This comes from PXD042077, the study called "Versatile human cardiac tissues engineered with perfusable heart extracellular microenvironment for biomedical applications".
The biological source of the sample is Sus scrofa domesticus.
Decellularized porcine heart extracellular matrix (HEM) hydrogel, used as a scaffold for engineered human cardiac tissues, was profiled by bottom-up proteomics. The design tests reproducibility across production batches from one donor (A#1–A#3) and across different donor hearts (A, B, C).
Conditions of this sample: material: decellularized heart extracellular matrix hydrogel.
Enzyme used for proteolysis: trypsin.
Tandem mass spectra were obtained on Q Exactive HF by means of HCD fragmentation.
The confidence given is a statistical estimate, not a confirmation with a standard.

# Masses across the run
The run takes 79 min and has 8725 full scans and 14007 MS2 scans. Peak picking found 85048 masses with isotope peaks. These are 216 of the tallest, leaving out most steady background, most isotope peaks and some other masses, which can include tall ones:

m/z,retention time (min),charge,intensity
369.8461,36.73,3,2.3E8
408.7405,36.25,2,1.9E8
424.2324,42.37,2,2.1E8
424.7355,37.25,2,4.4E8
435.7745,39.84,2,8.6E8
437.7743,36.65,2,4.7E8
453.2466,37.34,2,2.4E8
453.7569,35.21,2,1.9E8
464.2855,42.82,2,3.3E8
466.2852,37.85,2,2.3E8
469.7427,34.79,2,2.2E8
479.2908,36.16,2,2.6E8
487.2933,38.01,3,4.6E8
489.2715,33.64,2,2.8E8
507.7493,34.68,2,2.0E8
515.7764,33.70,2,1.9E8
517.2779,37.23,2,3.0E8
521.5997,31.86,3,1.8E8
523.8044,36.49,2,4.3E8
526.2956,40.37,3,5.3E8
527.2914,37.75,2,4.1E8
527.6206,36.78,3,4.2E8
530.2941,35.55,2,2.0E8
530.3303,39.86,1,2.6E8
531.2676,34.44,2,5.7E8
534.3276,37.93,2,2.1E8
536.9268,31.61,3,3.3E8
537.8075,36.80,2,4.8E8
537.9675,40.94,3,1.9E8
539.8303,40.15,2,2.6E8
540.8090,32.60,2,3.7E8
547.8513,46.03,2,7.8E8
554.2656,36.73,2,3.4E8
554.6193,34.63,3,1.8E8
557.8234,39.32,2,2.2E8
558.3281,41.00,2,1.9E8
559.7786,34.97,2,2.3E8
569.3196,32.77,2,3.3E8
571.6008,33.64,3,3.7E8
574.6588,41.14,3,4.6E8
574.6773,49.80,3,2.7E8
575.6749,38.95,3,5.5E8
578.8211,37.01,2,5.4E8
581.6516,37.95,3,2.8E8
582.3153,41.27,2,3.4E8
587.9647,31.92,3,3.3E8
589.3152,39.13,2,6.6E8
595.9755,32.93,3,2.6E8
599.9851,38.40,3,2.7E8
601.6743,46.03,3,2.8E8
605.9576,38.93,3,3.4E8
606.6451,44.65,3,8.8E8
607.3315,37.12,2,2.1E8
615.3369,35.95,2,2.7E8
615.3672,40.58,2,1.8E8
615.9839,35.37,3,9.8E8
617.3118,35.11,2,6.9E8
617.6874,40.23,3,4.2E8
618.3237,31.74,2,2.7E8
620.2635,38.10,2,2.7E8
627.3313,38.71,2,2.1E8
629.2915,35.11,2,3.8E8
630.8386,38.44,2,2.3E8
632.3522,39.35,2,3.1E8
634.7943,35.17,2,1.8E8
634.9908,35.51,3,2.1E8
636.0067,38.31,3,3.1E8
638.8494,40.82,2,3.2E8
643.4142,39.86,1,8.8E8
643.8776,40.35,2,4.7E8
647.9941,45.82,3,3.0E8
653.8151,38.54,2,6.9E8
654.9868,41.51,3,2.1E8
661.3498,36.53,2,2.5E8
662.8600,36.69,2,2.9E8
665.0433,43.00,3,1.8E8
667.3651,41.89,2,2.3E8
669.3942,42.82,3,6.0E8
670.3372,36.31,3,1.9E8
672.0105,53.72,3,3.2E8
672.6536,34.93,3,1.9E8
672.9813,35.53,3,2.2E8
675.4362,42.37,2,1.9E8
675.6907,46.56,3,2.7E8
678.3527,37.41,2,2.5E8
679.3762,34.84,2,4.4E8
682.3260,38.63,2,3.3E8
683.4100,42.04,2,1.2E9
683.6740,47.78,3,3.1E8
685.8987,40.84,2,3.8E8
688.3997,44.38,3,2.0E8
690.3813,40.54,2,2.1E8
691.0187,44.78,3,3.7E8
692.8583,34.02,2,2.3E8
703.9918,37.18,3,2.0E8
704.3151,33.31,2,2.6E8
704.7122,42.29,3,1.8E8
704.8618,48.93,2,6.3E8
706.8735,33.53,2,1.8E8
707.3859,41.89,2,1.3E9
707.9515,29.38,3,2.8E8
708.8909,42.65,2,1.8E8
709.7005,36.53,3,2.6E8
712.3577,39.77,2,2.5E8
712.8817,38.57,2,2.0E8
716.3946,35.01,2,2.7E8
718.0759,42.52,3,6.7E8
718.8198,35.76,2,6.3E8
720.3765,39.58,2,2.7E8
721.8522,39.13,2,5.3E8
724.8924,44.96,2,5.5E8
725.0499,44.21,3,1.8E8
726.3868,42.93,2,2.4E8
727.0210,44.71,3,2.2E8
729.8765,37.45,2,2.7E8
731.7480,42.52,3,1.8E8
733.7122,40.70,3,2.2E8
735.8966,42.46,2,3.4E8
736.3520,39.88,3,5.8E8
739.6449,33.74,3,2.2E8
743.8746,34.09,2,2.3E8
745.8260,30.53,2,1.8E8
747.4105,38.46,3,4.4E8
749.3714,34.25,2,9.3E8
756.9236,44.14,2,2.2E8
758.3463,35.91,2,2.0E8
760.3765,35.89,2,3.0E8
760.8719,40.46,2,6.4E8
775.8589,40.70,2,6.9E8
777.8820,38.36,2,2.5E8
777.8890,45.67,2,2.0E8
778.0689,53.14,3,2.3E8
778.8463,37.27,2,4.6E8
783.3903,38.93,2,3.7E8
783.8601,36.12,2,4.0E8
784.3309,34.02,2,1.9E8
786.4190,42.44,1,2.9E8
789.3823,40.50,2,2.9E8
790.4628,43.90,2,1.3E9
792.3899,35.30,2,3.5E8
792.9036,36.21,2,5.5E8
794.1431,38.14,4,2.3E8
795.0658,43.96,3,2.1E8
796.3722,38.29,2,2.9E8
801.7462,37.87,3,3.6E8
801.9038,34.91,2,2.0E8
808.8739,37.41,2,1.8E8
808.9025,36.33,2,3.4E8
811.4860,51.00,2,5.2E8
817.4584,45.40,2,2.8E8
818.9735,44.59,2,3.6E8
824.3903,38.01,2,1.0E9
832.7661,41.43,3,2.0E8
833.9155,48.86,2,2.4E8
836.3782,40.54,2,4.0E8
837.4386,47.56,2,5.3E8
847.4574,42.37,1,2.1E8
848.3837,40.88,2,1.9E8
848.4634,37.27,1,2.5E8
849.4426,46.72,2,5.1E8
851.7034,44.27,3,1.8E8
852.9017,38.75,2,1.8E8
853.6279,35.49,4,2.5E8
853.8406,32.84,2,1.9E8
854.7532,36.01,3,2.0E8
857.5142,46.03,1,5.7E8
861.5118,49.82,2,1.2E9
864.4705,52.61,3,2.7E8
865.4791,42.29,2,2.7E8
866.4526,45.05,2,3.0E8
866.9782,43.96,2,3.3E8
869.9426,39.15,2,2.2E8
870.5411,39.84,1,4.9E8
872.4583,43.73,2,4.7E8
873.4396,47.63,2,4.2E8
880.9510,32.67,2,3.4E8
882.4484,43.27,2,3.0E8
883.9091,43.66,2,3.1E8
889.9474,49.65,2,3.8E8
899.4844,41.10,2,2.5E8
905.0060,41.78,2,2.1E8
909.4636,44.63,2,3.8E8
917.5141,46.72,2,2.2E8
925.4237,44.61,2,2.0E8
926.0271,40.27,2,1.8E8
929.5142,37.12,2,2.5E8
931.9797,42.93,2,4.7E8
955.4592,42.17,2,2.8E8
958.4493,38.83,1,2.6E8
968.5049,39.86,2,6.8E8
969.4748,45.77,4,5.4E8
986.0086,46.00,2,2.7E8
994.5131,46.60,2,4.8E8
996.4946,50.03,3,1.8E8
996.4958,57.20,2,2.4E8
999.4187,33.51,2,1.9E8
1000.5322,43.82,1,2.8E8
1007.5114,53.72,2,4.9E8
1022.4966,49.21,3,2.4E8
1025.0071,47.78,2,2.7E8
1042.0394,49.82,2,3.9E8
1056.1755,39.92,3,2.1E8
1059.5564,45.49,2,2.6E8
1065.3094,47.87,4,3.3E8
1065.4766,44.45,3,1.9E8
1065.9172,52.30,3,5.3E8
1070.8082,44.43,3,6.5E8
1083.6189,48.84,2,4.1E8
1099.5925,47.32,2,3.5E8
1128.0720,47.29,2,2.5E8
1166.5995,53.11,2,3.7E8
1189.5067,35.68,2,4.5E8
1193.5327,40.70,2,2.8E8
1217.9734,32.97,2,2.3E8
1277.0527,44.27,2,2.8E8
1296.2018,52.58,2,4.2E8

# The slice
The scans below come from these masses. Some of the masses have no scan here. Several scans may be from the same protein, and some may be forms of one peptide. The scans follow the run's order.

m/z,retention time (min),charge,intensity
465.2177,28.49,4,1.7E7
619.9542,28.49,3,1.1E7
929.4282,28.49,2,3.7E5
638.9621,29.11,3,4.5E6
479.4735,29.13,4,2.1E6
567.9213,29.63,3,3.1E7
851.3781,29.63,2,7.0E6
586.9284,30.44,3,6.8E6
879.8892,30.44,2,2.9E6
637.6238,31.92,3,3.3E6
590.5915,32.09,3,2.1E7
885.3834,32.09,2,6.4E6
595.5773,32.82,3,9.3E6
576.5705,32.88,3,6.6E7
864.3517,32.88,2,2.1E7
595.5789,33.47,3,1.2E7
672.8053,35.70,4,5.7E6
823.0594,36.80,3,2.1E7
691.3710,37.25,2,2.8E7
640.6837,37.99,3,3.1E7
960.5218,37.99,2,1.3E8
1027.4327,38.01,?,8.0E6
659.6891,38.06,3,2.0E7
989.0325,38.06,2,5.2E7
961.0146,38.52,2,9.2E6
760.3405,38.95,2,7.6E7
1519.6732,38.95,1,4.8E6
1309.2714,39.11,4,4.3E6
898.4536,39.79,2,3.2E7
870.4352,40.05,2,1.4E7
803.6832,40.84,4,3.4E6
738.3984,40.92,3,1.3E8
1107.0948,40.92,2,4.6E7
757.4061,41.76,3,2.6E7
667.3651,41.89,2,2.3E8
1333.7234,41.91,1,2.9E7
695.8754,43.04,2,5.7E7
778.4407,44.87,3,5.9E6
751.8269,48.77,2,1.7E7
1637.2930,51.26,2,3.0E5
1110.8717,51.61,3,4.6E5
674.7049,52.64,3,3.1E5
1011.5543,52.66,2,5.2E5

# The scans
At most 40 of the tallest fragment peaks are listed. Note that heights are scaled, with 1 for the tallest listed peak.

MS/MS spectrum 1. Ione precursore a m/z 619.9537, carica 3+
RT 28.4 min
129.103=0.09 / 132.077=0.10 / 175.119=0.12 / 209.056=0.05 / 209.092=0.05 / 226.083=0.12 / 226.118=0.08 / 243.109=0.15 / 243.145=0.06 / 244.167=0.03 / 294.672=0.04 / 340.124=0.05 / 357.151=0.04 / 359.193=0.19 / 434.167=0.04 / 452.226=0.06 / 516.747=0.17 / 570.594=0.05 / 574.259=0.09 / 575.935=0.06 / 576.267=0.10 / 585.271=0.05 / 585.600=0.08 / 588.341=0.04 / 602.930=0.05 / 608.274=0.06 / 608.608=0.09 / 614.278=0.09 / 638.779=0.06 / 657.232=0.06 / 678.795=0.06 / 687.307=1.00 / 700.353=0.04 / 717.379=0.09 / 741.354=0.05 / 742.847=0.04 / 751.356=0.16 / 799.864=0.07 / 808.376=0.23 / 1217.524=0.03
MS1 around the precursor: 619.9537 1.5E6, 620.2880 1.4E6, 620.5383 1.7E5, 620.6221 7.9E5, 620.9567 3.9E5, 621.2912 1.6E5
Ranking:
1) NQNKPEDEADEWARR: 0.99
Fragment matches:
- 687.307: y11^2
- 808.376: y13^2
- 359.193: y5^2
- 516.747: y8^2
- 751.356: y12^2
- 243.109: b2
- 226.083: b2-NH3
- 175.119: y1
- 614.278: parent-NH3^3
- 574.259: y9^2
- 717.379: y5
- 799.864: y13-NH3^2
- 678.795: y11-NH3^2
- 243.145: int. NK
- 452.226: y7^2
- 638.779: y10^2
- 657.232: int. PEDEAD
- 340.124: b3-NH3
- 294.672: y4^2
- 742.847: y12-NH3^2
- 588.341: y4
- 357.151: b3
- 700.353: y5-NH3

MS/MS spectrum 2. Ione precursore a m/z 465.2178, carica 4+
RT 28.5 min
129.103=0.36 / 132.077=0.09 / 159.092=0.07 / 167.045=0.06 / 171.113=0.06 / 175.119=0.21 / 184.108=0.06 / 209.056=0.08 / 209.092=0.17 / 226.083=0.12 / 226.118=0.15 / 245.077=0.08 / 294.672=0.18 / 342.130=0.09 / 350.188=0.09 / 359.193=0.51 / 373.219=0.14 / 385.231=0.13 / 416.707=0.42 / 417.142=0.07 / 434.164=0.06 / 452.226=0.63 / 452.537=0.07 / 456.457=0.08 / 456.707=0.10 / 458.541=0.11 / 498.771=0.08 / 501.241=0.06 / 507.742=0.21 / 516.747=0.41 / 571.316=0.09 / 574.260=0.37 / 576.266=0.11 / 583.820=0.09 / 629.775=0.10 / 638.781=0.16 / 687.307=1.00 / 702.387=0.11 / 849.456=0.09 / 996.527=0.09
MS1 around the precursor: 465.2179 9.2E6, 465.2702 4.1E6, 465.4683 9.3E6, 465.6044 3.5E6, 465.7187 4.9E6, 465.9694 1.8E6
The same neutral mass as scan 1, in a different charge state and at about the same time. Recurring here: scan 1's y1, y4^2, y5^2, y7^2, y8^2, y9^2, y10^2 and y11^2.
Ranking:
1) NQNKPEDEADEWARR: 0.99
Fragment matches:
- 687.307: y11^2
- 452.226: y7^2
- 359.193: y5^2
- 416.707: y6^2
- 516.747: y8^2
- 574.260: y9^2
- 175.119: y1
- 507.742: y8-H2O^2
- 294.672: y4^2
- 638.781: y10^2
- 385.231: y3-NH3
- 226.083: b2-NH3
- 458.541: y11^3
- 629.775: y10-H2O^2
- 571.316: y4-NH3
- 342.130: int. PED
- 350.188: y5-H2O^2
- 245.077: int. ED
- 159.092: Imm-W
- 501.241: y12^3
Probably co-isolated: KVAVFFSNKPTR/3 at m/z 465.27, with y3 373.219, y6 702.387, y7 849.456, y8 996.527

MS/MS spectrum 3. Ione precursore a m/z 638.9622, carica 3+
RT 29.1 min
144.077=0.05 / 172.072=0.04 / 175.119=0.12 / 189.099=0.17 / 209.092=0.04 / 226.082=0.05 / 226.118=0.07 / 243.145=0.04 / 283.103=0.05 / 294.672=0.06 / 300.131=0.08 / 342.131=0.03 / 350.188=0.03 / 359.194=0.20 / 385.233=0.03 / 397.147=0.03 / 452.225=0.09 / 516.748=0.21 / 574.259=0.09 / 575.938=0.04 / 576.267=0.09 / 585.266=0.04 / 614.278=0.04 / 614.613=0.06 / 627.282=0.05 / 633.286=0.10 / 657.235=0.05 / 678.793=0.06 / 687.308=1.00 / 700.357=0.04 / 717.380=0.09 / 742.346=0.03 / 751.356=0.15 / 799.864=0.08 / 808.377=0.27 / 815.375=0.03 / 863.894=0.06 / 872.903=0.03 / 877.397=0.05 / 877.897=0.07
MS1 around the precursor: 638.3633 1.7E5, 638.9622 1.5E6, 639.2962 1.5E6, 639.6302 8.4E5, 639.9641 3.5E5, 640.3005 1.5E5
Against scan 2, this peptide measures about 57.02 Da heavier. Recurring here: that scan's y1, y4^2, y5^2, y7^2, y8^2, y9^2 and y11^2.
Ranking:
1) (cam)-NQNKPEDEADEWARR: 0.85
Fragment matches:
- 687.308: y11^2
- 808.377: y13^2
- 516.748: y8^2
- 359.194: y5^2
- 751.356: y12^2
- 175.119: y1
- 633.286: parent-NH3^3
- 717.380: y5
- 574.259: y9^2
- 452.225: y7^2
- 300.131: b2
- 799.864: y13-NH3^2
- 294.672: y4^2
- 678.793: y11-NH3^2
- 863.894: y14-NH3^2
- 283.103: b2-NH3
- 657.235: int. PEDEAD
- 144.077: a1
- 172.072: b1
- 700.357: y5-NH3
- 243.145: int. NK
- 397.147: b3-NH3
- 385.233: y3-NH3
- 815.375: y6-NH3
- 342.131: int. PED
- 742.346: y12-H2O^2
- 350.188: y5-H2O^2

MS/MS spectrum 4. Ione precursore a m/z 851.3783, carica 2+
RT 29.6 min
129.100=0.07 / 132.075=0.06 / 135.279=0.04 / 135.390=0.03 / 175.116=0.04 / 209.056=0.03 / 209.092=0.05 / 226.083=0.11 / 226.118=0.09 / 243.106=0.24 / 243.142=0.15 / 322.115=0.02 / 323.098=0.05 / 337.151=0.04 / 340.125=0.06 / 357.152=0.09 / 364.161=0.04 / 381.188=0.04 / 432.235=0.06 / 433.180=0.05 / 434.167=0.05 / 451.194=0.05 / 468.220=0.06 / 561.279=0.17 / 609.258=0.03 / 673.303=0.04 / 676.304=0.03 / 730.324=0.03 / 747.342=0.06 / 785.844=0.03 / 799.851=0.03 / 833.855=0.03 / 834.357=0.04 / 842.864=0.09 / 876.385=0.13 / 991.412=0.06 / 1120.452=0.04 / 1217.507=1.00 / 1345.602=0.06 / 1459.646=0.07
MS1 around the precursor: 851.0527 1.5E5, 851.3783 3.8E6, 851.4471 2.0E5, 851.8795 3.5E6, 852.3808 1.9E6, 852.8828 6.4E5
Compared with scan 1, this peptide measures about 156.10 Da lighter. Recurring here: that scan's b2, b3 and y1. Moved by the same mass, divided by the ion's charge: scan 1's y4 to 432.235 (y3 here), y5 to 561.279 (y4 here), y11^2 to 609.258 (y10^2 here), y12^2 to 673.303 (y11^2 here), y13^2 to 730.324 (y12^2 here).
Ranking:
1) NQNKPEDEADEWAR: 0.99
Fragment matches:
- 1217.507: y10
- 243.106: b2
- 561.279: y4
- 876.385: y7
- 226.083: b2-NH3
- 842.864: parent-NH3^2
- 357.152: b3
- 1459.646: y12
- 991.412: y8
- 1345.602: y11
- 432.235: y3
- 747.342: y6
- 468.220: b4-NH3
- 340.125: b3-NH3
- 1120.452: y9
- 673.303: y11^2
- 175.116: y1
- 785.844: y13-NH3^2
- 609.258: y10^2
- 676.304: y5
- 730.324: y12^2

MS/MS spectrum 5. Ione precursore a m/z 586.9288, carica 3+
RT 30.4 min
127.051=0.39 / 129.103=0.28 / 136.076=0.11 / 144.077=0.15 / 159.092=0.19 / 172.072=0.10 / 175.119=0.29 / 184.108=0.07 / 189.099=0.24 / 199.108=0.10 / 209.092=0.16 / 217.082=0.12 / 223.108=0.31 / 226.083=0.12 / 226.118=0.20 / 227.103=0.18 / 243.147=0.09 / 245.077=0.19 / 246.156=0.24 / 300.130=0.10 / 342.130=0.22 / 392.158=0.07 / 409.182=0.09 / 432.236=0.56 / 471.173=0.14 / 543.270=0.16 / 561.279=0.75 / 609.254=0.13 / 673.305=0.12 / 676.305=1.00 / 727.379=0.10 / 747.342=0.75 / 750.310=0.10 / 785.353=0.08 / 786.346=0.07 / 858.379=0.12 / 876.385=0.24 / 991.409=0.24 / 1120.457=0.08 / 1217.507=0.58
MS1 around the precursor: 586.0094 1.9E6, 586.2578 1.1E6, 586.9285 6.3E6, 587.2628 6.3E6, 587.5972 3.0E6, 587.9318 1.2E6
Relative to scan 4, this peptide measures about 57.02 Da heavier. The peaks in common include that scan's y5, y6, y7, y8, y9, y10, y10^2 and y11^2. Shifted by that mass: that scan's b2 to 300.130.
Ranking:
1) (cam)-NQNKPEDEADEWAR: 0.90
Fragment matches:
- 676.305: y5
- 561.279: y4
- 747.342: y6
- 1217.507: y10
- 432.236: y3
- 175.119: y1
- 991.409: y8
- 246.156: y2
- 876.385: y7
- 342.130: int. PED
- 245.077: int. ED
- 159.092: Imm-W
- 227.103: int. PE
- 543.270: y4-H2O
- 209.092: int. PE-H2O
- 144.077: a1
- 471.173: int. PEDE
- 609.254: y10^2
- 858.379: y7-H2O
- 217.082: int. ED-CO
- 673.305: y11^2
- 199.108: int. PE-CO
- 300.130: b2
- 172.072: b1
- 243.147: int. NK
- 785.353: y13-H2O^2
- 1120.457: y9

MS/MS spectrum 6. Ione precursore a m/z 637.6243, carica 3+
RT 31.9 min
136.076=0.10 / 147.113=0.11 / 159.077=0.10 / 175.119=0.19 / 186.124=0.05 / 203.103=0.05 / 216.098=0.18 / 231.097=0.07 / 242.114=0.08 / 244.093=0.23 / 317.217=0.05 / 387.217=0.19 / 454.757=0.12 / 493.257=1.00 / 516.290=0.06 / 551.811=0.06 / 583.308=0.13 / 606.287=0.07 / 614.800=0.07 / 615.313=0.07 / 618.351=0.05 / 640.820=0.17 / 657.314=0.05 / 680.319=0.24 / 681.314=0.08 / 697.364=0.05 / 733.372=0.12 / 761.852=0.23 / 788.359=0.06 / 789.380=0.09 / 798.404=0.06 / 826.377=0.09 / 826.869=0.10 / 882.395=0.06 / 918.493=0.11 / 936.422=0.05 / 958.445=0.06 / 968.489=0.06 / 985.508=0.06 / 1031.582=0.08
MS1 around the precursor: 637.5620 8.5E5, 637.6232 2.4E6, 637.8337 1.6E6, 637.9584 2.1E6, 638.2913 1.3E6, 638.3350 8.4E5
Ranking:
1) TGTEYMQDPDEEALRR: 0.99
Fragment matches:
- 493.257: y8^2
- 680.319: y11^2
- 761.852: y12^2
- 244.093: int. QD
- 387.217: y6^2
- 175.119: y1
- 216.098: int. QD-CO
- 159.077: b2
- 136.076: Imm-Y
- 826.377: y13^2
- 242.114: b3-H2O
- 606.287: y10-NH3^2
- 231.097: int. TE
- 614.800: y10^2
- 985.508: y8
- 968.489: y8-NH3
- 203.103: int. TE-CO

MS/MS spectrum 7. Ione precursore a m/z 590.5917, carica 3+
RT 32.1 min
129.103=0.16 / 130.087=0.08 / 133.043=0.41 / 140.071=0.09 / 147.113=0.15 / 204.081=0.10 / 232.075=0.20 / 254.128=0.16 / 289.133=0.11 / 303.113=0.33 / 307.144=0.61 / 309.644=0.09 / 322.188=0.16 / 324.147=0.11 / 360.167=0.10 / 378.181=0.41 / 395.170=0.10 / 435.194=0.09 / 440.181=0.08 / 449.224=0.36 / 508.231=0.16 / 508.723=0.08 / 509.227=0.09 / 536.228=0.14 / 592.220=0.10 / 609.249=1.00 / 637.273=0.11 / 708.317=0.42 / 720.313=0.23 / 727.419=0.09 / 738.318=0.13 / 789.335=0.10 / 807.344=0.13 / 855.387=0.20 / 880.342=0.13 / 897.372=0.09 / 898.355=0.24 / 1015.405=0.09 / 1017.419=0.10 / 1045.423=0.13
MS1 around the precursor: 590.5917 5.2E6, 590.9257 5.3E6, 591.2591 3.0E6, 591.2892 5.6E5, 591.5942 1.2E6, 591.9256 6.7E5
Ranking:
1) QTWHTTC(cam)FVC(cam)AAC(cam)K: 0.99
Fragment matches:
- 609.249: y5
- 307.144: y2
- 708.317: y6
- 133.043: Imm-C(cam)
- 378.181: y3
- 303.113: int. C(cam)AA
- 898.355: b7-NH3
- 855.387: y7
- 232.075: int. C(cam)A
- 129.103: y1-H2O
- 147.113: y1
- 536.228: b4-NH3
- 738.318: b6-NH3
- 1045.423: b8-NH3
- 289.133: y2-H2O
- 637.273: b5-NH3
- 324.147: int. WH
- 592.220: y5-NH3
- 204.081: int. C(cam)A-CO
- 897.372: b7-H2O
- 130.087: y1-NH3

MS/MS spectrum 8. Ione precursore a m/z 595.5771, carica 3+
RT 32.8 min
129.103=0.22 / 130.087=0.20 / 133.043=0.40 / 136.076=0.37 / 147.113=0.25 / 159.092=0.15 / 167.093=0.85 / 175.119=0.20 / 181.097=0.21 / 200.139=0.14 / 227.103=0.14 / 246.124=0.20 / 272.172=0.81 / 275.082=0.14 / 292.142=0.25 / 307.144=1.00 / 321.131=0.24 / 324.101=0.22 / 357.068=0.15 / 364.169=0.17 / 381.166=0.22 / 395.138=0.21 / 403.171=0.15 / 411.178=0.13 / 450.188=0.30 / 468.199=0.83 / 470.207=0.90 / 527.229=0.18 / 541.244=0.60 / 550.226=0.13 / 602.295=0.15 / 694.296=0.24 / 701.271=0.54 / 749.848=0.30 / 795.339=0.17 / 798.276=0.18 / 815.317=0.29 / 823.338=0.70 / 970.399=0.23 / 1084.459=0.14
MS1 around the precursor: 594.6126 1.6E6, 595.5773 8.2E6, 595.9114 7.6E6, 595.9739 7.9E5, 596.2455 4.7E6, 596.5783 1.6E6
Ranking:
1) (cam)-SWHPEEFNC(cam)AYC(cam)K: 0.55
2) SWH(cam)PEEFNC(cam)AYC(cam)K: 0.15
Fragment matches, taking the likeliest candidate:
- 307.144: y2
- 470.207: y3
- 468.199: b3
- 823.338: b6
- 541.244: y4
- 701.271: y5
- 133.043: Imm-C(cam)
- 136.076: Imm-Y
- 450.188: b3-H2O
- 815.317: y6
- 147.113: y1
- 694.296: b5
- 970.399: b7
- 129.103: y1-H2O
- 324.101: int. YC(cam)
- 395.138: int. C(cam)AY
- 130.087: y1-NH3
- 795.339: a6
- 403.171: b6-H2O^2
- 159.092: Imm-W
- 227.103: int. PE
- 275.082: int. NC(cam)

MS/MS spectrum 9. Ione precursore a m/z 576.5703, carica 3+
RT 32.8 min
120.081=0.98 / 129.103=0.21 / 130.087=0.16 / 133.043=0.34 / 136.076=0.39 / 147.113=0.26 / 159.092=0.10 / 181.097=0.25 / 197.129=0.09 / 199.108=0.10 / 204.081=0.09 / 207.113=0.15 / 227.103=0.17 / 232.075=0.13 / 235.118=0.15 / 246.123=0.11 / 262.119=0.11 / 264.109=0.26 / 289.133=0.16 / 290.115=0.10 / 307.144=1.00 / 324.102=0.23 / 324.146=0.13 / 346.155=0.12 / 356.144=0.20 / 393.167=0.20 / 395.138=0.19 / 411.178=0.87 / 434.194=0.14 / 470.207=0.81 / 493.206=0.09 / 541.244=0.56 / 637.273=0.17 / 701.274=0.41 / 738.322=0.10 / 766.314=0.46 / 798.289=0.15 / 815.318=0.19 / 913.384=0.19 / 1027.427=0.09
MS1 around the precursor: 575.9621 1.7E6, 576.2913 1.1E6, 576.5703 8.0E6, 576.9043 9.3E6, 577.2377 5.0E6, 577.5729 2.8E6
Ranking:
1) SWHPEEFNC(cam)AYC(cam)K: 0.99
Fragment matches:
- 307.144: y2
- 120.081: Imm-F
- 411.178: b3
- 470.207: y3
- 541.244: y4
- 766.314: b6
- 701.274: y5
- 136.076: Imm-Y
- 133.043: Imm-C(cam)
- 147.113: y1
- 324.102: int. YC(cam)
- 129.103: y1-H2O
- 393.167: b3-H2O
- 356.144: int. PEE
- 913.384: b7
- 395.138: int. C(cam)AY
- 815.318: y6
- 227.103: int. PE
- 637.273: b5
- 289.133: y2-H2O
- 130.087: y1-NH3
- 798.289: y6-NH3
- 235.118: int. HP
- 232.075: int. C(cam)A
- 324.146: int. WH
- 262.119: int. FN
- 246.123: a2
- 290.115: y2-NH3
- 738.322: a6
- 159.092: Imm-W
- 199.108: int. PE-CO
- 493.206: int. HPEE
- 1027.427: b8
- 204.081: int. C(cam)A-CO

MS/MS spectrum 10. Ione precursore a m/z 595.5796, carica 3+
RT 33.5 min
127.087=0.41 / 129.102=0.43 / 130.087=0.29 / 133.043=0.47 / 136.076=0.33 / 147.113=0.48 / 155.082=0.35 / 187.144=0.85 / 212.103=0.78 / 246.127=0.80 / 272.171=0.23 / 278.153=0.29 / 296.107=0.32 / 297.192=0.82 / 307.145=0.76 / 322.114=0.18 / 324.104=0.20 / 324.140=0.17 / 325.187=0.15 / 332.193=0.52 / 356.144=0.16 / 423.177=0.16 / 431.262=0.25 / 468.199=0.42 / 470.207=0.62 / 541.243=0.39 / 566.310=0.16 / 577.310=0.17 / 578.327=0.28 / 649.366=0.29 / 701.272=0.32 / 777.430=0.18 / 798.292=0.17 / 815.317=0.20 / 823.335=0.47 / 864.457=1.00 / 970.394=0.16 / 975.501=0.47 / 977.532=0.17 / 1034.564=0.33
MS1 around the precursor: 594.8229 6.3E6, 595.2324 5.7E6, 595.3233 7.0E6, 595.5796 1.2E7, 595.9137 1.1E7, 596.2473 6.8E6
Compared with scan 9, the neutral mass is about 57.03 Da heavier. Recurring here: that scan's y1, y2, y3, y4, y5 and y6. Shifted by that mass: that scan's b3 to 468.199, b6 to 823.335, b7 to 970.394.
Ranking:
1) (cam)-SWHPEEFNC(cam)AYC(cam)K: 0.55
2) SWH(cam)PEEFNC(cam)AYC(cam)K: 0.15
Fragment matches, taking the likeliest candidate:
- 307.145: y2
- 470.207: y3
- 147.113: y1
- 823.335: b6
- 133.043: Imm-C(cam)
- 129.102: y1-H2O
- 468.199: b3
- 541.243: y4
- 136.076: Imm-Y
- 701.272: y5
- 130.087: y1-NH3
- 815.317: y6
- 798.292: y6-NH3
- 356.144: int. PEE
- 970.394: b7

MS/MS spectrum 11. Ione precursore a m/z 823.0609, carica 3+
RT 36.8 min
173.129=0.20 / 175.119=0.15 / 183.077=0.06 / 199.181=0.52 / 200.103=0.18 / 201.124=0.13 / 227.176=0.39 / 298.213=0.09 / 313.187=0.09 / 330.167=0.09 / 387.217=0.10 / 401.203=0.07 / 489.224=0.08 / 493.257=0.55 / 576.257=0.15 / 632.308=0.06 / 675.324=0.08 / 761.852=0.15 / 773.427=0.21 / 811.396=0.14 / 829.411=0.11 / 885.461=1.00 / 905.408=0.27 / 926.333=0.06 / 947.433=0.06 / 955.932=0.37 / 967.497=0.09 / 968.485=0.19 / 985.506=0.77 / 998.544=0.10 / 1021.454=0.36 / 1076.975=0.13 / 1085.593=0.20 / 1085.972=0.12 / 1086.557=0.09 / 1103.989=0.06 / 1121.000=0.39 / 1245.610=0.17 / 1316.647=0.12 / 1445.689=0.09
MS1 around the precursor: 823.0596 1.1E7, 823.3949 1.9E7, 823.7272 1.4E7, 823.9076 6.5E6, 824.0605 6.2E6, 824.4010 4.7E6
Compared with scan 6, the neutral mass is about 556.31 Da heavier. Recurring here: scan 6's y1, y6^2, y8, y8^2 and y12^2.
Ranking:
1) ILAQMTGTEYMQDPDEEALRR: 0.90
Fragment matches:
- 985.506: y8
- 493.257: y8^2
- 199.181: a2
- 227.176: b2
- 1121.000: y19^2
- 955.932: y16^2
- 1021.454: y17^2
- 905.408: y15^2
- 773.427: y6
- 968.485: y8-NH3
- 200.103: int. AQ
- 175.119: y1
- 761.852: y12^2
- 1076.975: y18-NH3^2
- 387.217: y6^2
- 967.497: y8-H2O
- 313.187: int. LAQ
- 298.213: b3

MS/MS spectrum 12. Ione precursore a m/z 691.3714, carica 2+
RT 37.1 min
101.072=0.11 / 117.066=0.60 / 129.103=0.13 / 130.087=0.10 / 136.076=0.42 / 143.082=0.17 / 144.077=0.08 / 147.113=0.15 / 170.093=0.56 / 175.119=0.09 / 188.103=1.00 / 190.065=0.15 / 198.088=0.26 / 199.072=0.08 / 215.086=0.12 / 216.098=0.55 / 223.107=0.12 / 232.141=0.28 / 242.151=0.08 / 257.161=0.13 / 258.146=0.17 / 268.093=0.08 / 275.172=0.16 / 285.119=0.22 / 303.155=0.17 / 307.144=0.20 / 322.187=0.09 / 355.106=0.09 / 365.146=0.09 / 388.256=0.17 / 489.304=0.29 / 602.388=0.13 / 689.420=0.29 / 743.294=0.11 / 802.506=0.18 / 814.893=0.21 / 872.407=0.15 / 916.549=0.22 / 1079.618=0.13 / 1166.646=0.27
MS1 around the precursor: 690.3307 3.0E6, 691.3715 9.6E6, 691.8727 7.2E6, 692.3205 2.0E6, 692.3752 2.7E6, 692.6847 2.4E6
Ranking:
1) (cam)-SASYNLSLTLQK: 0.65
Fragment matches:
- 188.103: a2
- 117.066: a1
- 216.098: b2
- 136.076: Imm-Y
- 489.304: y4
- 689.420: y6
- 1166.646: y10
- 198.088: b2-H2O
- 285.119: b3-H2O
- 916.549: y8
- 802.506: y7
- 258.146: y2-NH3
- 388.256: y3
- 275.172: y2
- 147.113: y1
- 129.103: y1-H2O
- 1079.618: y9
- 257.161: y2-H2O
- 602.388: y5
- 101.072: Imm-Q
- 130.087: y1-NH3
- 365.146: int. SYN
- 242.151: int. LQ

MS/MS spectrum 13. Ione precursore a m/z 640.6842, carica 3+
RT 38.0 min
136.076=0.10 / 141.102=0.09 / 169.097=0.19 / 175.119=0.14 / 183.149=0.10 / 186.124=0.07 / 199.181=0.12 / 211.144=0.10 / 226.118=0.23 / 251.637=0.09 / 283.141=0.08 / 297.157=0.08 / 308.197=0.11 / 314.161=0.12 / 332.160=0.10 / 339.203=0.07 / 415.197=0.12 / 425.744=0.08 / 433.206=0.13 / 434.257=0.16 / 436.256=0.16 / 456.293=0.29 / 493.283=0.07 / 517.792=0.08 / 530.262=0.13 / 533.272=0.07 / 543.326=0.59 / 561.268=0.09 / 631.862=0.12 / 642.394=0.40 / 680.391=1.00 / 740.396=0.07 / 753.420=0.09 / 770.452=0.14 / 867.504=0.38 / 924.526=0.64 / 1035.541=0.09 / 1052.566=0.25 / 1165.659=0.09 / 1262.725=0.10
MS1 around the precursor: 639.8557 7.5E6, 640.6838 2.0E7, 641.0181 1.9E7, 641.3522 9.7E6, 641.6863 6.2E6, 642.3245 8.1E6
Ranking:
1) GAPAYTPPLQGPQVSPLAR: 0.99
Fragment matches:
- 680.391: y13^2
- 924.526: y9
- 543.326: y5
- 642.394: y6
- 867.504: y8
- 456.293: y4
- 226.118: b3
- 169.097: int. AP
- 436.256: int. PPLQ
- 434.257: y8^2
- 770.452: y7
- 175.119: y1
- 433.206: int. PAYT
- 530.262: int. PAYTP
- 631.862: y12^2
- 308.197: int. PPL
- 1262.725: y12
- 332.160: int. PAY
- 136.076: Imm-Y
- 183.149: int. PL-CO
- 211.144: int. PL
- 753.420: y7-NH3
- 561.268: b6
- 141.102: int. AP-CO
- 1165.659: y11
- 425.744: y8-NH3^2
- 517.792: y10-H2O^2
- 283.141: int. QGP
- 297.157: b4
- 533.272: a6
- 339.203: int. PLQ

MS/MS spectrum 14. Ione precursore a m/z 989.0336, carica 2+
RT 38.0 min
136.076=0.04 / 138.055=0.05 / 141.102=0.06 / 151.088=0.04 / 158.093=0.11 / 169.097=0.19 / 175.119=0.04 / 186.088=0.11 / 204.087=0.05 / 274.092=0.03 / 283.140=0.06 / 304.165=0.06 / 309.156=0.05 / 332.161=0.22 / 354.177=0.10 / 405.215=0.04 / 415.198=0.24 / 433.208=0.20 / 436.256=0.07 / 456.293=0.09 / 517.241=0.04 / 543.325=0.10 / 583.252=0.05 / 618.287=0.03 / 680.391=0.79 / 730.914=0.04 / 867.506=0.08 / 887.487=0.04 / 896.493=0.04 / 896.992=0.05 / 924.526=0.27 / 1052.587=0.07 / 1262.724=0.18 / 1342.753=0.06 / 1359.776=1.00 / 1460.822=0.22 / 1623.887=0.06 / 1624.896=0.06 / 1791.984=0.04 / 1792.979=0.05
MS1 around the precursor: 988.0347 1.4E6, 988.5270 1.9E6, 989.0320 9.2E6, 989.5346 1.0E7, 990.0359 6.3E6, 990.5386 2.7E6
Compared with scan 13, this peptide measures about 57.02 Da heavier. The peaks in common include scan 13's y1, y4, y5, y8, y9, y12 and y13^2. Moved by the same mass: that scan's b3 to 283.140, b4 to 354.177, b6 to 618.287.
Ranking:
1) (cam)-GAPAYTPPLQGPQVSPLAR: 0.70
Fragment matches:
- 1359.776: y13
- 680.391: y13^2
- 924.526: y9
- 1460.822: y14
- 332.161: int. PAY
- 433.208: int. PAYT
- 169.097: int. AP
- 1262.724: y12
- 186.088: b2
- 158.093: a2
- 543.325: y5
- 354.177: b4
- 456.293: y4
- 867.506: y8
- 1052.587: y10
- 436.256: int. PPLQ
- 1624.896: y15 isotope
- 141.102: int. AP-CO
- 1342.753: y13-NH3
- 1623.887: y15
- 283.140: b3
- 1792.979: y17 isotope
- 896.992: y17^2 isotope
- 1791.984: y17
- 175.119: y1
- 517.241: b5
- 896.493: y17^2
- 887.487: y17-H2O^2
- 730.914: y14^2
- 136.076: Imm-Y
- 618.287: b6

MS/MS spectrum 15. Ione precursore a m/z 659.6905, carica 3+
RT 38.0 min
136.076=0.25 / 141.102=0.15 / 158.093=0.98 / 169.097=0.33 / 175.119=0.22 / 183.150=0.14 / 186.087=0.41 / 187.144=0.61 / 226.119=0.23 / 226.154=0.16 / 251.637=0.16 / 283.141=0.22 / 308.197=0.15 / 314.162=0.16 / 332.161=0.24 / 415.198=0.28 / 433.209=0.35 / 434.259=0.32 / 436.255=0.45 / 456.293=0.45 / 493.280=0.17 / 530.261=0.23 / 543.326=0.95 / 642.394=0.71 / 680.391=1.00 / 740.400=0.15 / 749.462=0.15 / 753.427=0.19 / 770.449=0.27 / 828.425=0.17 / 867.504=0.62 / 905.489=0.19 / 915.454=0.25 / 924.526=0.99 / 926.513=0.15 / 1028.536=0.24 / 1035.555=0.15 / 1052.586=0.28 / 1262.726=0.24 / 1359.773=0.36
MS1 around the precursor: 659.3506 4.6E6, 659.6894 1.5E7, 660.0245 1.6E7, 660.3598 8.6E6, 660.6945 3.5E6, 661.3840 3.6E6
Relative to scan 13, this peptide measures about 57.02 Da heavier. The peaks in common include scan 13's y5, y6, y7, y8, y8^2, y9, y12 and y13^2. Moved by the same mass: that scan's b3 to 283.141.
Ranking:
1) (cam)-GAPAYTPPLQGPQVSPLAR: 0.70
Fragment matches:
- 680.391: y13^2
- 924.526: y9
- 158.093: a2
- 543.326: y5
- 642.394: y6
- 867.504: y8
- 436.255: int. PPLQ
- 456.293: y4
- 186.087: b2
- 1359.773: y13
- 433.209: int. PAYT
- 169.097: int. AP
- 434.259: y8^2
- 1052.586: y10
- 770.449: y7
- 136.076: Imm-Y
- 332.161: int. PAY
- 1262.726: y12
- 226.119: int. PQ
- 530.261: int. PAYTP
- 175.119: y1
- 283.141: b3
- 753.427: y7-NH3
- 493.280: int. PPLQG
- 141.102: int. AP-CO
- 308.197: int. PPL
- 1035.555: y10-NH3

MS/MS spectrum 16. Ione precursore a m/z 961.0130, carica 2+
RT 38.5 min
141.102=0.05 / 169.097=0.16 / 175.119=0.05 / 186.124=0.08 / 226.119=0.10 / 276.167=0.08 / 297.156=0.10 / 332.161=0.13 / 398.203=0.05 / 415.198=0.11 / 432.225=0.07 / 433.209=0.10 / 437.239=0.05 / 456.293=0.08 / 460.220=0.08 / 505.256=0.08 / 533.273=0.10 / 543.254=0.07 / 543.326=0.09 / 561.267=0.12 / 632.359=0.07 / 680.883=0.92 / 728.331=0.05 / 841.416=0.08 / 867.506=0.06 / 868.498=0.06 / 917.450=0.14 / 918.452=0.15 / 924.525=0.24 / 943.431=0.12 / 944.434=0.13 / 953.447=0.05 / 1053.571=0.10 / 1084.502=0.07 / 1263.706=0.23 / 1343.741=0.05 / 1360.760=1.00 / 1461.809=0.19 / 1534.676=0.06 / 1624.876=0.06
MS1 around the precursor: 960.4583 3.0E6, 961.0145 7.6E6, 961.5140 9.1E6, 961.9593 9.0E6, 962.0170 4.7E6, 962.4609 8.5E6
Relative to scan 13, this peptide measures about 0.98 Da heavier. Shared peaks include that scan's b3, b4, b6, y1, y4, y5, y8 and y9. Moved by the same mass, divided by the ion's charge: scan 13's y12 to 1263.706, y12^2 to 632.359, y13^2 to 680.883.
Ranking:
1) GAPAYTPPLQ(deam)GPQVSPLAR: 0.99
Fragment matches:
- 1360.760: y13
- 680.883: y13^2
- 924.525: y9
- 1263.706: y12
- 1461.809: y14
- 169.097: int. AP
- 332.161: int. PAY
- 561.267: b6
- 433.209: int. PAYT
- 297.156: b4
- 1053.571: y10
- 226.119: b3
- 533.273: a6
- 543.326: y5
- 460.220: b5
- 456.293: y4
- 432.225: a5
- 543.254: b6-H2O
- 632.359: y12^2
- 867.506: y8
- 1624.876: y15
- 1343.741: y13-NH3
- 175.119: y1
- 437.239: int. PPLQ(deam)
- 141.102: int. AP-CO

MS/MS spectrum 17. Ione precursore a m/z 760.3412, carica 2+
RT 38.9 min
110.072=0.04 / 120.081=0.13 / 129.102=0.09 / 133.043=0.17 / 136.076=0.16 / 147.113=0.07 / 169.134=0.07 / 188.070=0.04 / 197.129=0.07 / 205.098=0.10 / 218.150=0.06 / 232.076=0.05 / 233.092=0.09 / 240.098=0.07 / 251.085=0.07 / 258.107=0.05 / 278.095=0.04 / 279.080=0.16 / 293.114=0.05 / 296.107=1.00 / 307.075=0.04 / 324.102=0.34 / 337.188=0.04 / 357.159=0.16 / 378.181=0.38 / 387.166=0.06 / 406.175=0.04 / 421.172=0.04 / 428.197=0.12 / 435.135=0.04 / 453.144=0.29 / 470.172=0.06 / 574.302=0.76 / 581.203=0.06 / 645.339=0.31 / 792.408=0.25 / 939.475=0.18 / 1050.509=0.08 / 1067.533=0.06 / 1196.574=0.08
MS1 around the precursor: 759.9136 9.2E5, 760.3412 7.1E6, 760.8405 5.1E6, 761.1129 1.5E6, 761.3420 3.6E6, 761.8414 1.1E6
Ranking:
1) C(cam)YEQFFAPVC(cam)AK: 0.99
Fragment matches:
- 296.107: a2
- 574.302: y5
- 378.181: y3
- 324.102: b2
- 645.339: y6
- 453.144: b3
- 792.408: y7
- 939.475: y8
- 133.043: a1
- 357.159: int. PVC(cam)
- 136.076: Imm-Y
- 120.081: Imm-F
- 428.197: int. APVC(cam)
- 129.102: y1-H2O
- 1050.509: y9-NH3
- 1196.574: y10
- 147.113: y1
- 197.129: int. PV
- 240.098: int. EQ-H2O
- 169.134: int. PV-CO
- 581.203: b4
- 1067.533: y9
- 218.150: y2
- 232.076: int. C(cam)A
- 258.107: int. EQ
- 293.114: int. YE
- 421.172: int. YEQ
- 435.135: b3-H2O

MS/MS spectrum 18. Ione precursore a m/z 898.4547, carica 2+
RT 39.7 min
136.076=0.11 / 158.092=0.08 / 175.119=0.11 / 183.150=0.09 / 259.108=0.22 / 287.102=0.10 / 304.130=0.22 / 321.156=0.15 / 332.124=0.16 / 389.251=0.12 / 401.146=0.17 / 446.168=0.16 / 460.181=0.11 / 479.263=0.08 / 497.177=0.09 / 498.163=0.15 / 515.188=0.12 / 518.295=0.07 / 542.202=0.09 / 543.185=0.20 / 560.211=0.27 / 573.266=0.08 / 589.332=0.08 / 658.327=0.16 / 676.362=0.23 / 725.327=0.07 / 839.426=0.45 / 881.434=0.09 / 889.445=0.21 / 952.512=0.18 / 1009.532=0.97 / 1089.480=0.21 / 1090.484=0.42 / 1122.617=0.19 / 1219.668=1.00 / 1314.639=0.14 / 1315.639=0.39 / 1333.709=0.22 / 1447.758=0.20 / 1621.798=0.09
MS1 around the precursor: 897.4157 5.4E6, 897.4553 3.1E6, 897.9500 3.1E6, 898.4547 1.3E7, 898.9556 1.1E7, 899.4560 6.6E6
Ranking: not identified

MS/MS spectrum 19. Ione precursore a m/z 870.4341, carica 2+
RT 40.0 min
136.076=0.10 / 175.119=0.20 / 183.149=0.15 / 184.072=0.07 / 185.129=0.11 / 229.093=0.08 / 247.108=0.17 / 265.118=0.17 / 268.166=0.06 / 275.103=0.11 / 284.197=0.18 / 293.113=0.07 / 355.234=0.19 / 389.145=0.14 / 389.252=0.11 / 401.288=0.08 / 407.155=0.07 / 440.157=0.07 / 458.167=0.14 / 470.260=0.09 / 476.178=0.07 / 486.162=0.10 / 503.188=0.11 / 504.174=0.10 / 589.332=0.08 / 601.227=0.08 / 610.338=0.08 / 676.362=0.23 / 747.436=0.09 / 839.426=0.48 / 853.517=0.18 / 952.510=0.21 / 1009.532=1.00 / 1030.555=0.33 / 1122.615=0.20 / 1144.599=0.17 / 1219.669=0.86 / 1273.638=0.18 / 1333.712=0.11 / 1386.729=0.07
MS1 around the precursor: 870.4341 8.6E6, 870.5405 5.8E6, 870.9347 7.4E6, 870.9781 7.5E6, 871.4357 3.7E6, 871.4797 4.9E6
Ranking:
1) Q(deam)YNNPIGLYSAETLR: 0.95
Fragment matches:
- 1009.532: y9
- 1219.669: y11
- 839.426: y7
- 676.362: y6
- 952.510: y8
- 1122.615: y10
- 175.119: y1
- 284.197: int. IGL
- 265.118: a2
- 389.145: b3-H2O
- 503.188: b4-H2O
- 389.252: y3
- 1333.712: y12
- 275.103: b2-H2O
- 136.076: Imm-Y
- 504.174: b4-NH3
- 601.227: b5-NH3
- 229.093: int. NN
- 610.338: y11^2
- 589.332: y5
- 293.113: b2
- 407.155: b3
- 268.166: int. PIG

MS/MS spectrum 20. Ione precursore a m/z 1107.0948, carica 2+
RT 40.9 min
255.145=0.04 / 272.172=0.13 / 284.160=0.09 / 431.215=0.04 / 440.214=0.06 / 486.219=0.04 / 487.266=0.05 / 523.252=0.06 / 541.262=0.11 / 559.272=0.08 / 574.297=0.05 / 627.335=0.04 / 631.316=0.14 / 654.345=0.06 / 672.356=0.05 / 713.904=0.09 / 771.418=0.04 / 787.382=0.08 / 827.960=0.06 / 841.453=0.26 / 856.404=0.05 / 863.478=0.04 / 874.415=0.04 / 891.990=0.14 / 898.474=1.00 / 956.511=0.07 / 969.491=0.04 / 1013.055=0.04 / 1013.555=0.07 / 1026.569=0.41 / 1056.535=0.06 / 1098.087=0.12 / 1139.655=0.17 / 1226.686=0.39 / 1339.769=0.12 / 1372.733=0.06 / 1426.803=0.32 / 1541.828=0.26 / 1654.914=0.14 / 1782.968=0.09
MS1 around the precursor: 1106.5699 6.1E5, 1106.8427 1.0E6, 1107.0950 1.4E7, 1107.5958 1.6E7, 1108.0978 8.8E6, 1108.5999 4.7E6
Ranking:
1) TSLEGALDSLSLKGPLGSSQPR: 0.99
Fragment matches:
- 898.474: y9
- 1026.569: y10
- 1226.686: y12
- 1426.803: y14
- 841.453: y8
- 1541.828: y15
- 1139.655: y11
- 1654.914: y16
- 631.316: y6
- 891.990: y18^2
- 272.172: y2
- 1098.087: parent-H2O^2
- 1339.769: y13
- 541.262: b6-H2O
- 284.160: b3-H2O
- 1782.968: y18
- 713.904: y14^2
- 559.272: b6
- 787.382: b8
- 1013.555: y20^2 isotope
- 956.511: y19^2
- 827.960: y16^2
- 654.345: b7-H2O
- 1372.733: b14
- 574.297: y5
- 856.404: b9-H2O
- 672.356: b7
- 487.266: y4
- 1013.055: y20^2
- 874.415: b9
- 969.491: b10-H2O
- 431.215: b4
- 771.418: y15^2
- 255.145: y2-NH3
- 863.478: y17^2

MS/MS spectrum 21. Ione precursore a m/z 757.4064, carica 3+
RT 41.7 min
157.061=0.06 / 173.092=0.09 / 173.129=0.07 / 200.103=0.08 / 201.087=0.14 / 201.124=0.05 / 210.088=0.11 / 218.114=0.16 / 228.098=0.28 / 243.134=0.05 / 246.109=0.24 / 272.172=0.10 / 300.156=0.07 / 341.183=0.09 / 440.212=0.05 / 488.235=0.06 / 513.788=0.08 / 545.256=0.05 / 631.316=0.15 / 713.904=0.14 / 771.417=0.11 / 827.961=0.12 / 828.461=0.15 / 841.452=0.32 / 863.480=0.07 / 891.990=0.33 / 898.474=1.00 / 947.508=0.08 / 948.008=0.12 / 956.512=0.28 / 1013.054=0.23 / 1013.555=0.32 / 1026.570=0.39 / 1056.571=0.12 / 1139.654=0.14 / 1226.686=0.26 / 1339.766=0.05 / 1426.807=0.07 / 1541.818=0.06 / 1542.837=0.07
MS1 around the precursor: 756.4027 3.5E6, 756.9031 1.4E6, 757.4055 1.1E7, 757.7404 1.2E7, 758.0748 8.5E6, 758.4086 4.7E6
Compared with scan 20, the neutral mass is about 57.02 Da heavier. Recurring here: scan 20's y14^2, y15, y15^2, y16^2, y17^2, y18^2, y19^2 and y20^2. Shifted by that mass: that scan's b4 to 488.235.
Ranking:
1) (cam)-TSLEGALDSLSLKGPLGSSQPR: 0.80
Fragment matches:
- 898.474: y9
- 1026.570: y10
- 891.990: y18^2
- 841.452: y8
- 1013.555: y20^2 isotope
- 956.512: y19^2
- 228.098: b2-H2O
- 1226.686: y12
- 246.109: b2
- 1013.054: y20^2
- 218.114: a2
- 828.461: y16^2 isotope
- 631.316: y6
- 1139.654: y11
- 713.904: y14^2
- 948.008: y19-H2O^2 isotope
- 1056.571: y21^2
- 827.961: y16^2
- 771.417: y15^2
- 272.172: y2
- 341.183: b3-H2O
- 513.788: y10^2
- 947.508: y19-H2O^2
- 1426.807: y14
- 300.156: int. LEG
- 863.480: y17^2
- 173.129: int. SL-CO
- 1541.818: y15
- 488.235: b4
- 545.256: b5
- 201.124: int. SL
- 1339.766: y13
- 243.134: int. LE

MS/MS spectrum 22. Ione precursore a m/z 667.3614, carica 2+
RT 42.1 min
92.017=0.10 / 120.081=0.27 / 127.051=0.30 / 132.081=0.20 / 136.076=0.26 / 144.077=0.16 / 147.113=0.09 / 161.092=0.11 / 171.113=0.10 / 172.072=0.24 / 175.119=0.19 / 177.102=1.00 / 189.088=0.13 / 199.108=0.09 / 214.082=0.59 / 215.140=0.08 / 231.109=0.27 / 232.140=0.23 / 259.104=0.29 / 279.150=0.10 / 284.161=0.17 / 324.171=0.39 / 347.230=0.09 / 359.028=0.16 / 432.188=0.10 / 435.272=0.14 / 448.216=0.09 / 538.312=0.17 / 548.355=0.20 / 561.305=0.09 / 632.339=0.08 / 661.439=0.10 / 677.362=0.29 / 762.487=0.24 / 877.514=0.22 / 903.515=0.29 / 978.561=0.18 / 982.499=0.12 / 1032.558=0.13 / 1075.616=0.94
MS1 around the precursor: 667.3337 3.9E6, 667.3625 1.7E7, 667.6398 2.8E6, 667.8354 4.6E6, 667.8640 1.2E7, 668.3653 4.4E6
Ranking:
1) TSLEGALDSLSLK: 0.90
Fragment matches:
- 903.515: y9
- 284.161: b3-H2O
- 189.088: b2
- 1032.558: y10
- 161.092: a2
- 147.113: y1
- 347.230: y3

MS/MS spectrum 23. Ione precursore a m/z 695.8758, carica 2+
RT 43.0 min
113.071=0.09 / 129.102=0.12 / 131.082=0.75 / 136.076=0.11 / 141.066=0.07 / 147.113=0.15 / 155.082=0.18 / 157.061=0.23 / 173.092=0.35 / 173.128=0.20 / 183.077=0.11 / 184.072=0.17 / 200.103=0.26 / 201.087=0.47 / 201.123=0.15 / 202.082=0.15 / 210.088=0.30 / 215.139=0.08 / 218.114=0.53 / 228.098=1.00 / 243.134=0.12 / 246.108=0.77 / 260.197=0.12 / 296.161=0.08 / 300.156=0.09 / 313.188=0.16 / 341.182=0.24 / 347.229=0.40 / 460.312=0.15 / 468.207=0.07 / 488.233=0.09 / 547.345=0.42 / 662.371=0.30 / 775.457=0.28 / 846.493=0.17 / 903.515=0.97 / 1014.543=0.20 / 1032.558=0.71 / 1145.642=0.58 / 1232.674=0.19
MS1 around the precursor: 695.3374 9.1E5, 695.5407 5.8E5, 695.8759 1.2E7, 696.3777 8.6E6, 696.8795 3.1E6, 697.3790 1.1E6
Relative to scan 22, this peptide measures about 57.03 Da heavier. The peaks in common include that scan's y1, y3, y9 and y10. Shifted by that mass: that scan's b2 to 246.108.
Ranking:
1) (cam)-TSLEGALDSLSLK: 0.80
Fragment matches:
- 228.098: b2-H2O
- 903.515: y9
- 246.108: b2
- 131.082: a1
- 1032.558: y10
- 1145.642: y11
- 218.114: a2
- 547.345: y5
- 347.229: y3
- 662.371: y6
- 775.457: y7
- 341.182: b3-H2O
- 173.128: int. SL-CO
- 1014.543: y10-H2O
- 1232.674: y12
- 846.493: y8
- 147.113: y1
- 201.123: int. SL
- 460.312: y4
- 243.134: int. LE
- 260.197: y2
- 129.102: y1-H2O
- 300.156: int. LEG
- 488.233: b4
- 215.139: int. LE-CO

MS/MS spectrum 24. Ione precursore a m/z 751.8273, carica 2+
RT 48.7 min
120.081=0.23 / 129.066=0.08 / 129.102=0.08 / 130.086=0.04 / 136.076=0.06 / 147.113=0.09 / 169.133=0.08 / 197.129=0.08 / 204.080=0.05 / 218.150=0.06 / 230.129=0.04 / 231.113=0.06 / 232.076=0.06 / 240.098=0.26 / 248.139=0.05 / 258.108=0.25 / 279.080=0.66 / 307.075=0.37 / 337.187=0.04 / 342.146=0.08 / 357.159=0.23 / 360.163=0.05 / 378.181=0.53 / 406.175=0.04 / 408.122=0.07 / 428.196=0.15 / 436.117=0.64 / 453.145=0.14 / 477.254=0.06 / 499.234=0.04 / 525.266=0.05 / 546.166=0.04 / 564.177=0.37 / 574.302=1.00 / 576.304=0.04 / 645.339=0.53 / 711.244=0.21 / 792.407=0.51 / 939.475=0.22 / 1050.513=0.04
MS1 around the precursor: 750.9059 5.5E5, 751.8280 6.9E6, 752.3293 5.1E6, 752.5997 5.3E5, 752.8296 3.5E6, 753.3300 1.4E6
Relative to scan 17, this peptide measures about 17.03 Da lighter. The peaks in common include scan 17's y1, y2, y3, y5, y6, y7 and y8. Shifted by that mass: scan 17's b2 to 307.075, b3 to 436.117, b4 to 564.177.
Ranking:
1) C(pyrocam)YEQFFAPVC(cam)AK: 0.75
Fragment matches:
- 574.302: y5
- 279.080: a2
- 436.117: b3
- 645.339: y6
- 378.181: y3
- 792.407: y7
- 564.177: b4
- 307.075: b2
- 240.098: int. EQ-H2O
- 258.108: int. EQ
- 120.081: Imm-F
- 357.159: int. PVC(cam)
- 939.475: y8
- 711.244: b5
- 428.196: int. APVC(cam)
- 147.113: y1
- 169.133: int. PV-CO
- 129.102: y1-H2O
- 197.129: int. PV
- 408.122: a3
- 477.254: y4
- 218.150: y2
- 232.076: int. C(cam)A
- 136.076: Imm-Y
- 204.080: int. C(cam)A-CO
- 546.166: b4-H2O
- 130.086: y1-NH3
- 1050.513: y9-NH3

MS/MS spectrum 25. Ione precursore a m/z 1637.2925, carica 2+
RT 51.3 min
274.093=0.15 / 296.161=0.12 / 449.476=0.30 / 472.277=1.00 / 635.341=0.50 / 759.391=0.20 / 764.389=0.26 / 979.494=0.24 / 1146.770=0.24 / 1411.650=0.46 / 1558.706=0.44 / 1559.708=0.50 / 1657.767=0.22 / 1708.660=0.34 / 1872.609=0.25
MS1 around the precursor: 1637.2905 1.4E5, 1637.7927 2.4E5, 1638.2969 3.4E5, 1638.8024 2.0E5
Ranking:
1) AYAADIANQLATDAVQVFGGNGFNTEYPVEK: 0.60
Fragment matches:
- 472.277: y4
- 635.341: y5
- 1559.708: y14 isotope
- 1411.650: y13
- 1558.706: y14
- 764.389: y6
- 1657.767: y15

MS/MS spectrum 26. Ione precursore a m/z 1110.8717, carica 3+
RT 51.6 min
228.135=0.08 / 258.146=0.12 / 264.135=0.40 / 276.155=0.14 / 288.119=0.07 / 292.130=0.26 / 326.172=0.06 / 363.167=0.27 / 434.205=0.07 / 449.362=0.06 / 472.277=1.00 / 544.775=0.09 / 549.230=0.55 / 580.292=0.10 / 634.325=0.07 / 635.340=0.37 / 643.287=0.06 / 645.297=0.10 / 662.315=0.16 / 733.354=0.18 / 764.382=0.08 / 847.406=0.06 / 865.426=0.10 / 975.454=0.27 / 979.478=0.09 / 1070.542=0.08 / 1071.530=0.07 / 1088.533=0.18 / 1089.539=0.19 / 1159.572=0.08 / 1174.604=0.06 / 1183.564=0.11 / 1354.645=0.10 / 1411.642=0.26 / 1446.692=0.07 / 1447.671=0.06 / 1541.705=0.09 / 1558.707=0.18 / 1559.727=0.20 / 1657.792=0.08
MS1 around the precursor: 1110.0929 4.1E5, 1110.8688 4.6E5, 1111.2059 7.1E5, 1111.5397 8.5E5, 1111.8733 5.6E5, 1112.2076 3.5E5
Ranking:
1) (cam)-AYAADIANQLATDAVQVFGGNGFNTEYPVEK: 0.75
Fragment matches:
- 472.277: y4
- 549.230: b5
- 264.135: a2
- 635.340: y5
- 975.454: b9
- 363.167: b3
- 1411.642: y13
- 292.130: b2
- 1089.539: b10 isotope
- 733.354: b7
- 1088.533: b10
- 1558.707: y14
- 662.315: b6
- 276.155: y2
- 258.146: y2-H2O
- 1183.564: y10
- 1354.645: y12
- 865.426: y7
- 1541.705: y14-NH3
- 979.478: y8
- 1657.792: y15
- 1070.542: b10-H2O
- 764.382: y6
- 1159.572: b11
- 228.135: int. VQ
- 288.119: int. ATD
- 434.205: b4
- 1446.692: b14
- 847.406: b8
- 326.172: int. PVE

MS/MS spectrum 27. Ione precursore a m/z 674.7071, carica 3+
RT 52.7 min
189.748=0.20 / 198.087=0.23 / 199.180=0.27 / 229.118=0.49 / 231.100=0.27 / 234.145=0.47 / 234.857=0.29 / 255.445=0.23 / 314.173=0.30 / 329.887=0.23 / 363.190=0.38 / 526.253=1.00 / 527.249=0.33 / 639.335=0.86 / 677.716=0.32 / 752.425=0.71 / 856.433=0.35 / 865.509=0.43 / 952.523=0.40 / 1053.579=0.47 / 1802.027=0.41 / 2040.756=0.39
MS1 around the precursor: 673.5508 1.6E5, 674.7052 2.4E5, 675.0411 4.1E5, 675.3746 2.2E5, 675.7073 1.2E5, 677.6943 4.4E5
Ranking:
1) LDTEGINLLTSLLLYESK: 0.99
Fragment matches:
- 526.253: y4
- 639.335: y5
- 752.425: y6
- 229.118: b2
- 1053.579: y9
- 234.145: y2
- 865.509: y7
- 952.523: y8
- 363.190: y3
- 856.433: b8
- 231.100: int. TE

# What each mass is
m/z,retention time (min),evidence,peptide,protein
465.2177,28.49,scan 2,NQNKPEDEADEWARR,LIM domain binding 3 (A0A4X1VGV3)
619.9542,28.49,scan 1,NQNKPEDEADEWARR,LIM domain binding 3 (A0A4X1VGV3)
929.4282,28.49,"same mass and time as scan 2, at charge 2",NQNKPEDEADEWARR,LIM domain binding 3 (A0A4X1VGV3)
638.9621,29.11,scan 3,(cam)-NQNKPEDEADEWARR,LIM domain binding 3 (A0A4X1VGV3)
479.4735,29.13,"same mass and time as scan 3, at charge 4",(cam)-NQNKPEDEADEWARR,LIM domain binding 3 (A0A4X1VGV3)
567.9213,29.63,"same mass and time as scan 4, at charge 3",NQNKPEDEADEWAR,LIM domain binding 3 (A0A4X1VGV3)
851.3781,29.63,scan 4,NQNKPEDEADEWAR,LIM domain binding 3 (A0A4X1VGV3)
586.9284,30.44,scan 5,(cam)-NQNKPEDEADEWAR,LIM domain binding 3 (A0A4X1VGV3)
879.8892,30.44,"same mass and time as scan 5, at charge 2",(cam)-NQNKPEDEADEWAR,LIM domain binding 3 (A0A4X1VGV3)
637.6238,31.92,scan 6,TGTEYMQDPDEEALRR,LIM domain binding 3 (A0A4X1VGV3)
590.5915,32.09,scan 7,QTWHTTC(cam)FVC(cam)AAC(cam)K,LIM domain binding 3 (A0A4X1VGV3)
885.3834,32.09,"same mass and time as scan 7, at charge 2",QTWHTTC(cam)FVC(cam)AAC(cam)K,LIM domain binding 3 (A0A4X1VGV3)
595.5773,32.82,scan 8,(cam)-SWHPEEFNC(cam)AYC(cam)K (uncertain),"LIM domain binding 3 (A0A4X1VGV3), if the peptide is right"
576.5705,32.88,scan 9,SWHPEEFNC(cam)AYC(cam)K,LIM domain binding 3 (A0A4X1VGV3)
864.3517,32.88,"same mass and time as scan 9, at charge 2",SWHPEEFNC(cam)AYC(cam)K,LIM domain binding 3 (A0A4X1VGV3)
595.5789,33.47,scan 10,(cam)-SWHPEEFNC(cam)AYC(cam)K (uncertain),"LIM domain binding 3 (A0A4X1VGV3), if the peptide is right"
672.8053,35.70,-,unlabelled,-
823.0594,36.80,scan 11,ILAQMTGTEYMQDPDEEALRR,LIM domain binding 3 (A0A4X1VGV3)
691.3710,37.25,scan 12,(cam)-SASYNLSLTLQK (uncertain),"LIM domain binding 3 (A0A4X1VGV3), if the peptide is right"
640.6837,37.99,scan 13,GAPAYTPPLQGPQVSPLAR,LIM domain binding 3 (A0A4X1VGV3)
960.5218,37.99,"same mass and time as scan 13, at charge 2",GAPAYTPPLQGPQVSPLAR,LIM domain binding 3 (A0A4X1VGV3)
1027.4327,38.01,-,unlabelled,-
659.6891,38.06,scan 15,(cam)-GAPAYTPPLQGPQVSPLAR (uncertain),"LIM domain binding 3 (A0A4X1VGV3), if the peptide is right"
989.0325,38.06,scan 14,(cam)-GAPAYTPPLQGPQVSPLAR (uncertain),"LIM domain binding 3 (A0A4X1VGV3), if the peptide is right"
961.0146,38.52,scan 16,GAPAYTPPLQ(deam)GPQVSPLAR,LIM domain binding 3 (A0A4X1VGV3)
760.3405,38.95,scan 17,C(cam)YEQFFAPVC(cam)AK,LIM domain binding 3 (A0A4X1VGV3)
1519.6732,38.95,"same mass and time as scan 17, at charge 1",C(cam)YEQFFAPVC(cam)AK,LIM domain binding 3 (A0A4X1VGV3)
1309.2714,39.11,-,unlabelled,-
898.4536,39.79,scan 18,unlabelled,-
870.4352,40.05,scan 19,Q(deam)YNNPIGLYSAETLR,LIM domain binding 3 (A0A4X1VGV3)
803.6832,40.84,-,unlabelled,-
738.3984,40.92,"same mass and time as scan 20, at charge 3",TSLEGALDSLSLKGPLGSSQPR,LIM domain binding 3 (A0A4X1VGV3)
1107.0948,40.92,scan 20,TSLEGALDSLSLKGPLGSSQPR,LIM domain binding 3 (A0A4X1VGV3)
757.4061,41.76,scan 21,(cam)-TSLEGALDSLSLKGPLGSSQPR (uncertain),"LIM domain binding 3 (A0A4X1VGV3), if the peptide is right"
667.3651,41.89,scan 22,TSLEGALDSLSLK,LIM domain binding 3 (A0A4X1VGV3)
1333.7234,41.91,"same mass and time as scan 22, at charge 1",TSLEGALDSLSLK,LIM domain binding 3 (A0A4X1VGV3)
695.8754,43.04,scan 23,(cam)-TSLEGALDSLSLK (uncertain),"LIM domain binding 3 (A0A4X1VGV3), if the peptide is right"
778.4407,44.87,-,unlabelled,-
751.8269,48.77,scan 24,C(pyrocam)YEQFFAPVC(cam)AK (uncertain),"LIM domain binding 3 (A0A4X1VGV3), if the peptide is right"
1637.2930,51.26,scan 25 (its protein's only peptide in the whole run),AYAADIANQLATDAVQVFGGNGFNTEYPVEK (uncertain),"ACADM, if the peptide is right (rests on one peptide)"
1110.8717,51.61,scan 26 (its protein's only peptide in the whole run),(cam)-AYAADIANQLATDAVQVFGGNGFNTEYPVEK (uncertain),"ACADM, if the peptide is right (rests on one peptide)"
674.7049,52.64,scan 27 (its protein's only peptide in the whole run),LDTEGINLLTSLLLYESK,cyclin-dependent kinase (A0A4X1UQT6) (rests on one peptide)
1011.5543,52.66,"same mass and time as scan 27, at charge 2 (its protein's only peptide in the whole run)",LDTEGINLLTSLLLYESK,cyclin-dependent kinase (A0A4X1UQT6) (rests on one peptide)

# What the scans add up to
- Scans 1, 2, 3, 4, 5, 6, 7, 9, 11, 13, 16, 17, 19, 20 and 22: 11 peptides of LIM domain binding 3 (A0A4X1VGV3). These scans cover residues 172-208, 252-266, 277-297, 501-519, 555-567, 587-598 and 613-626 of its 713 residues. Scans 8, 10, 12, 14, 15, 21, 23 and 24 may belong here too.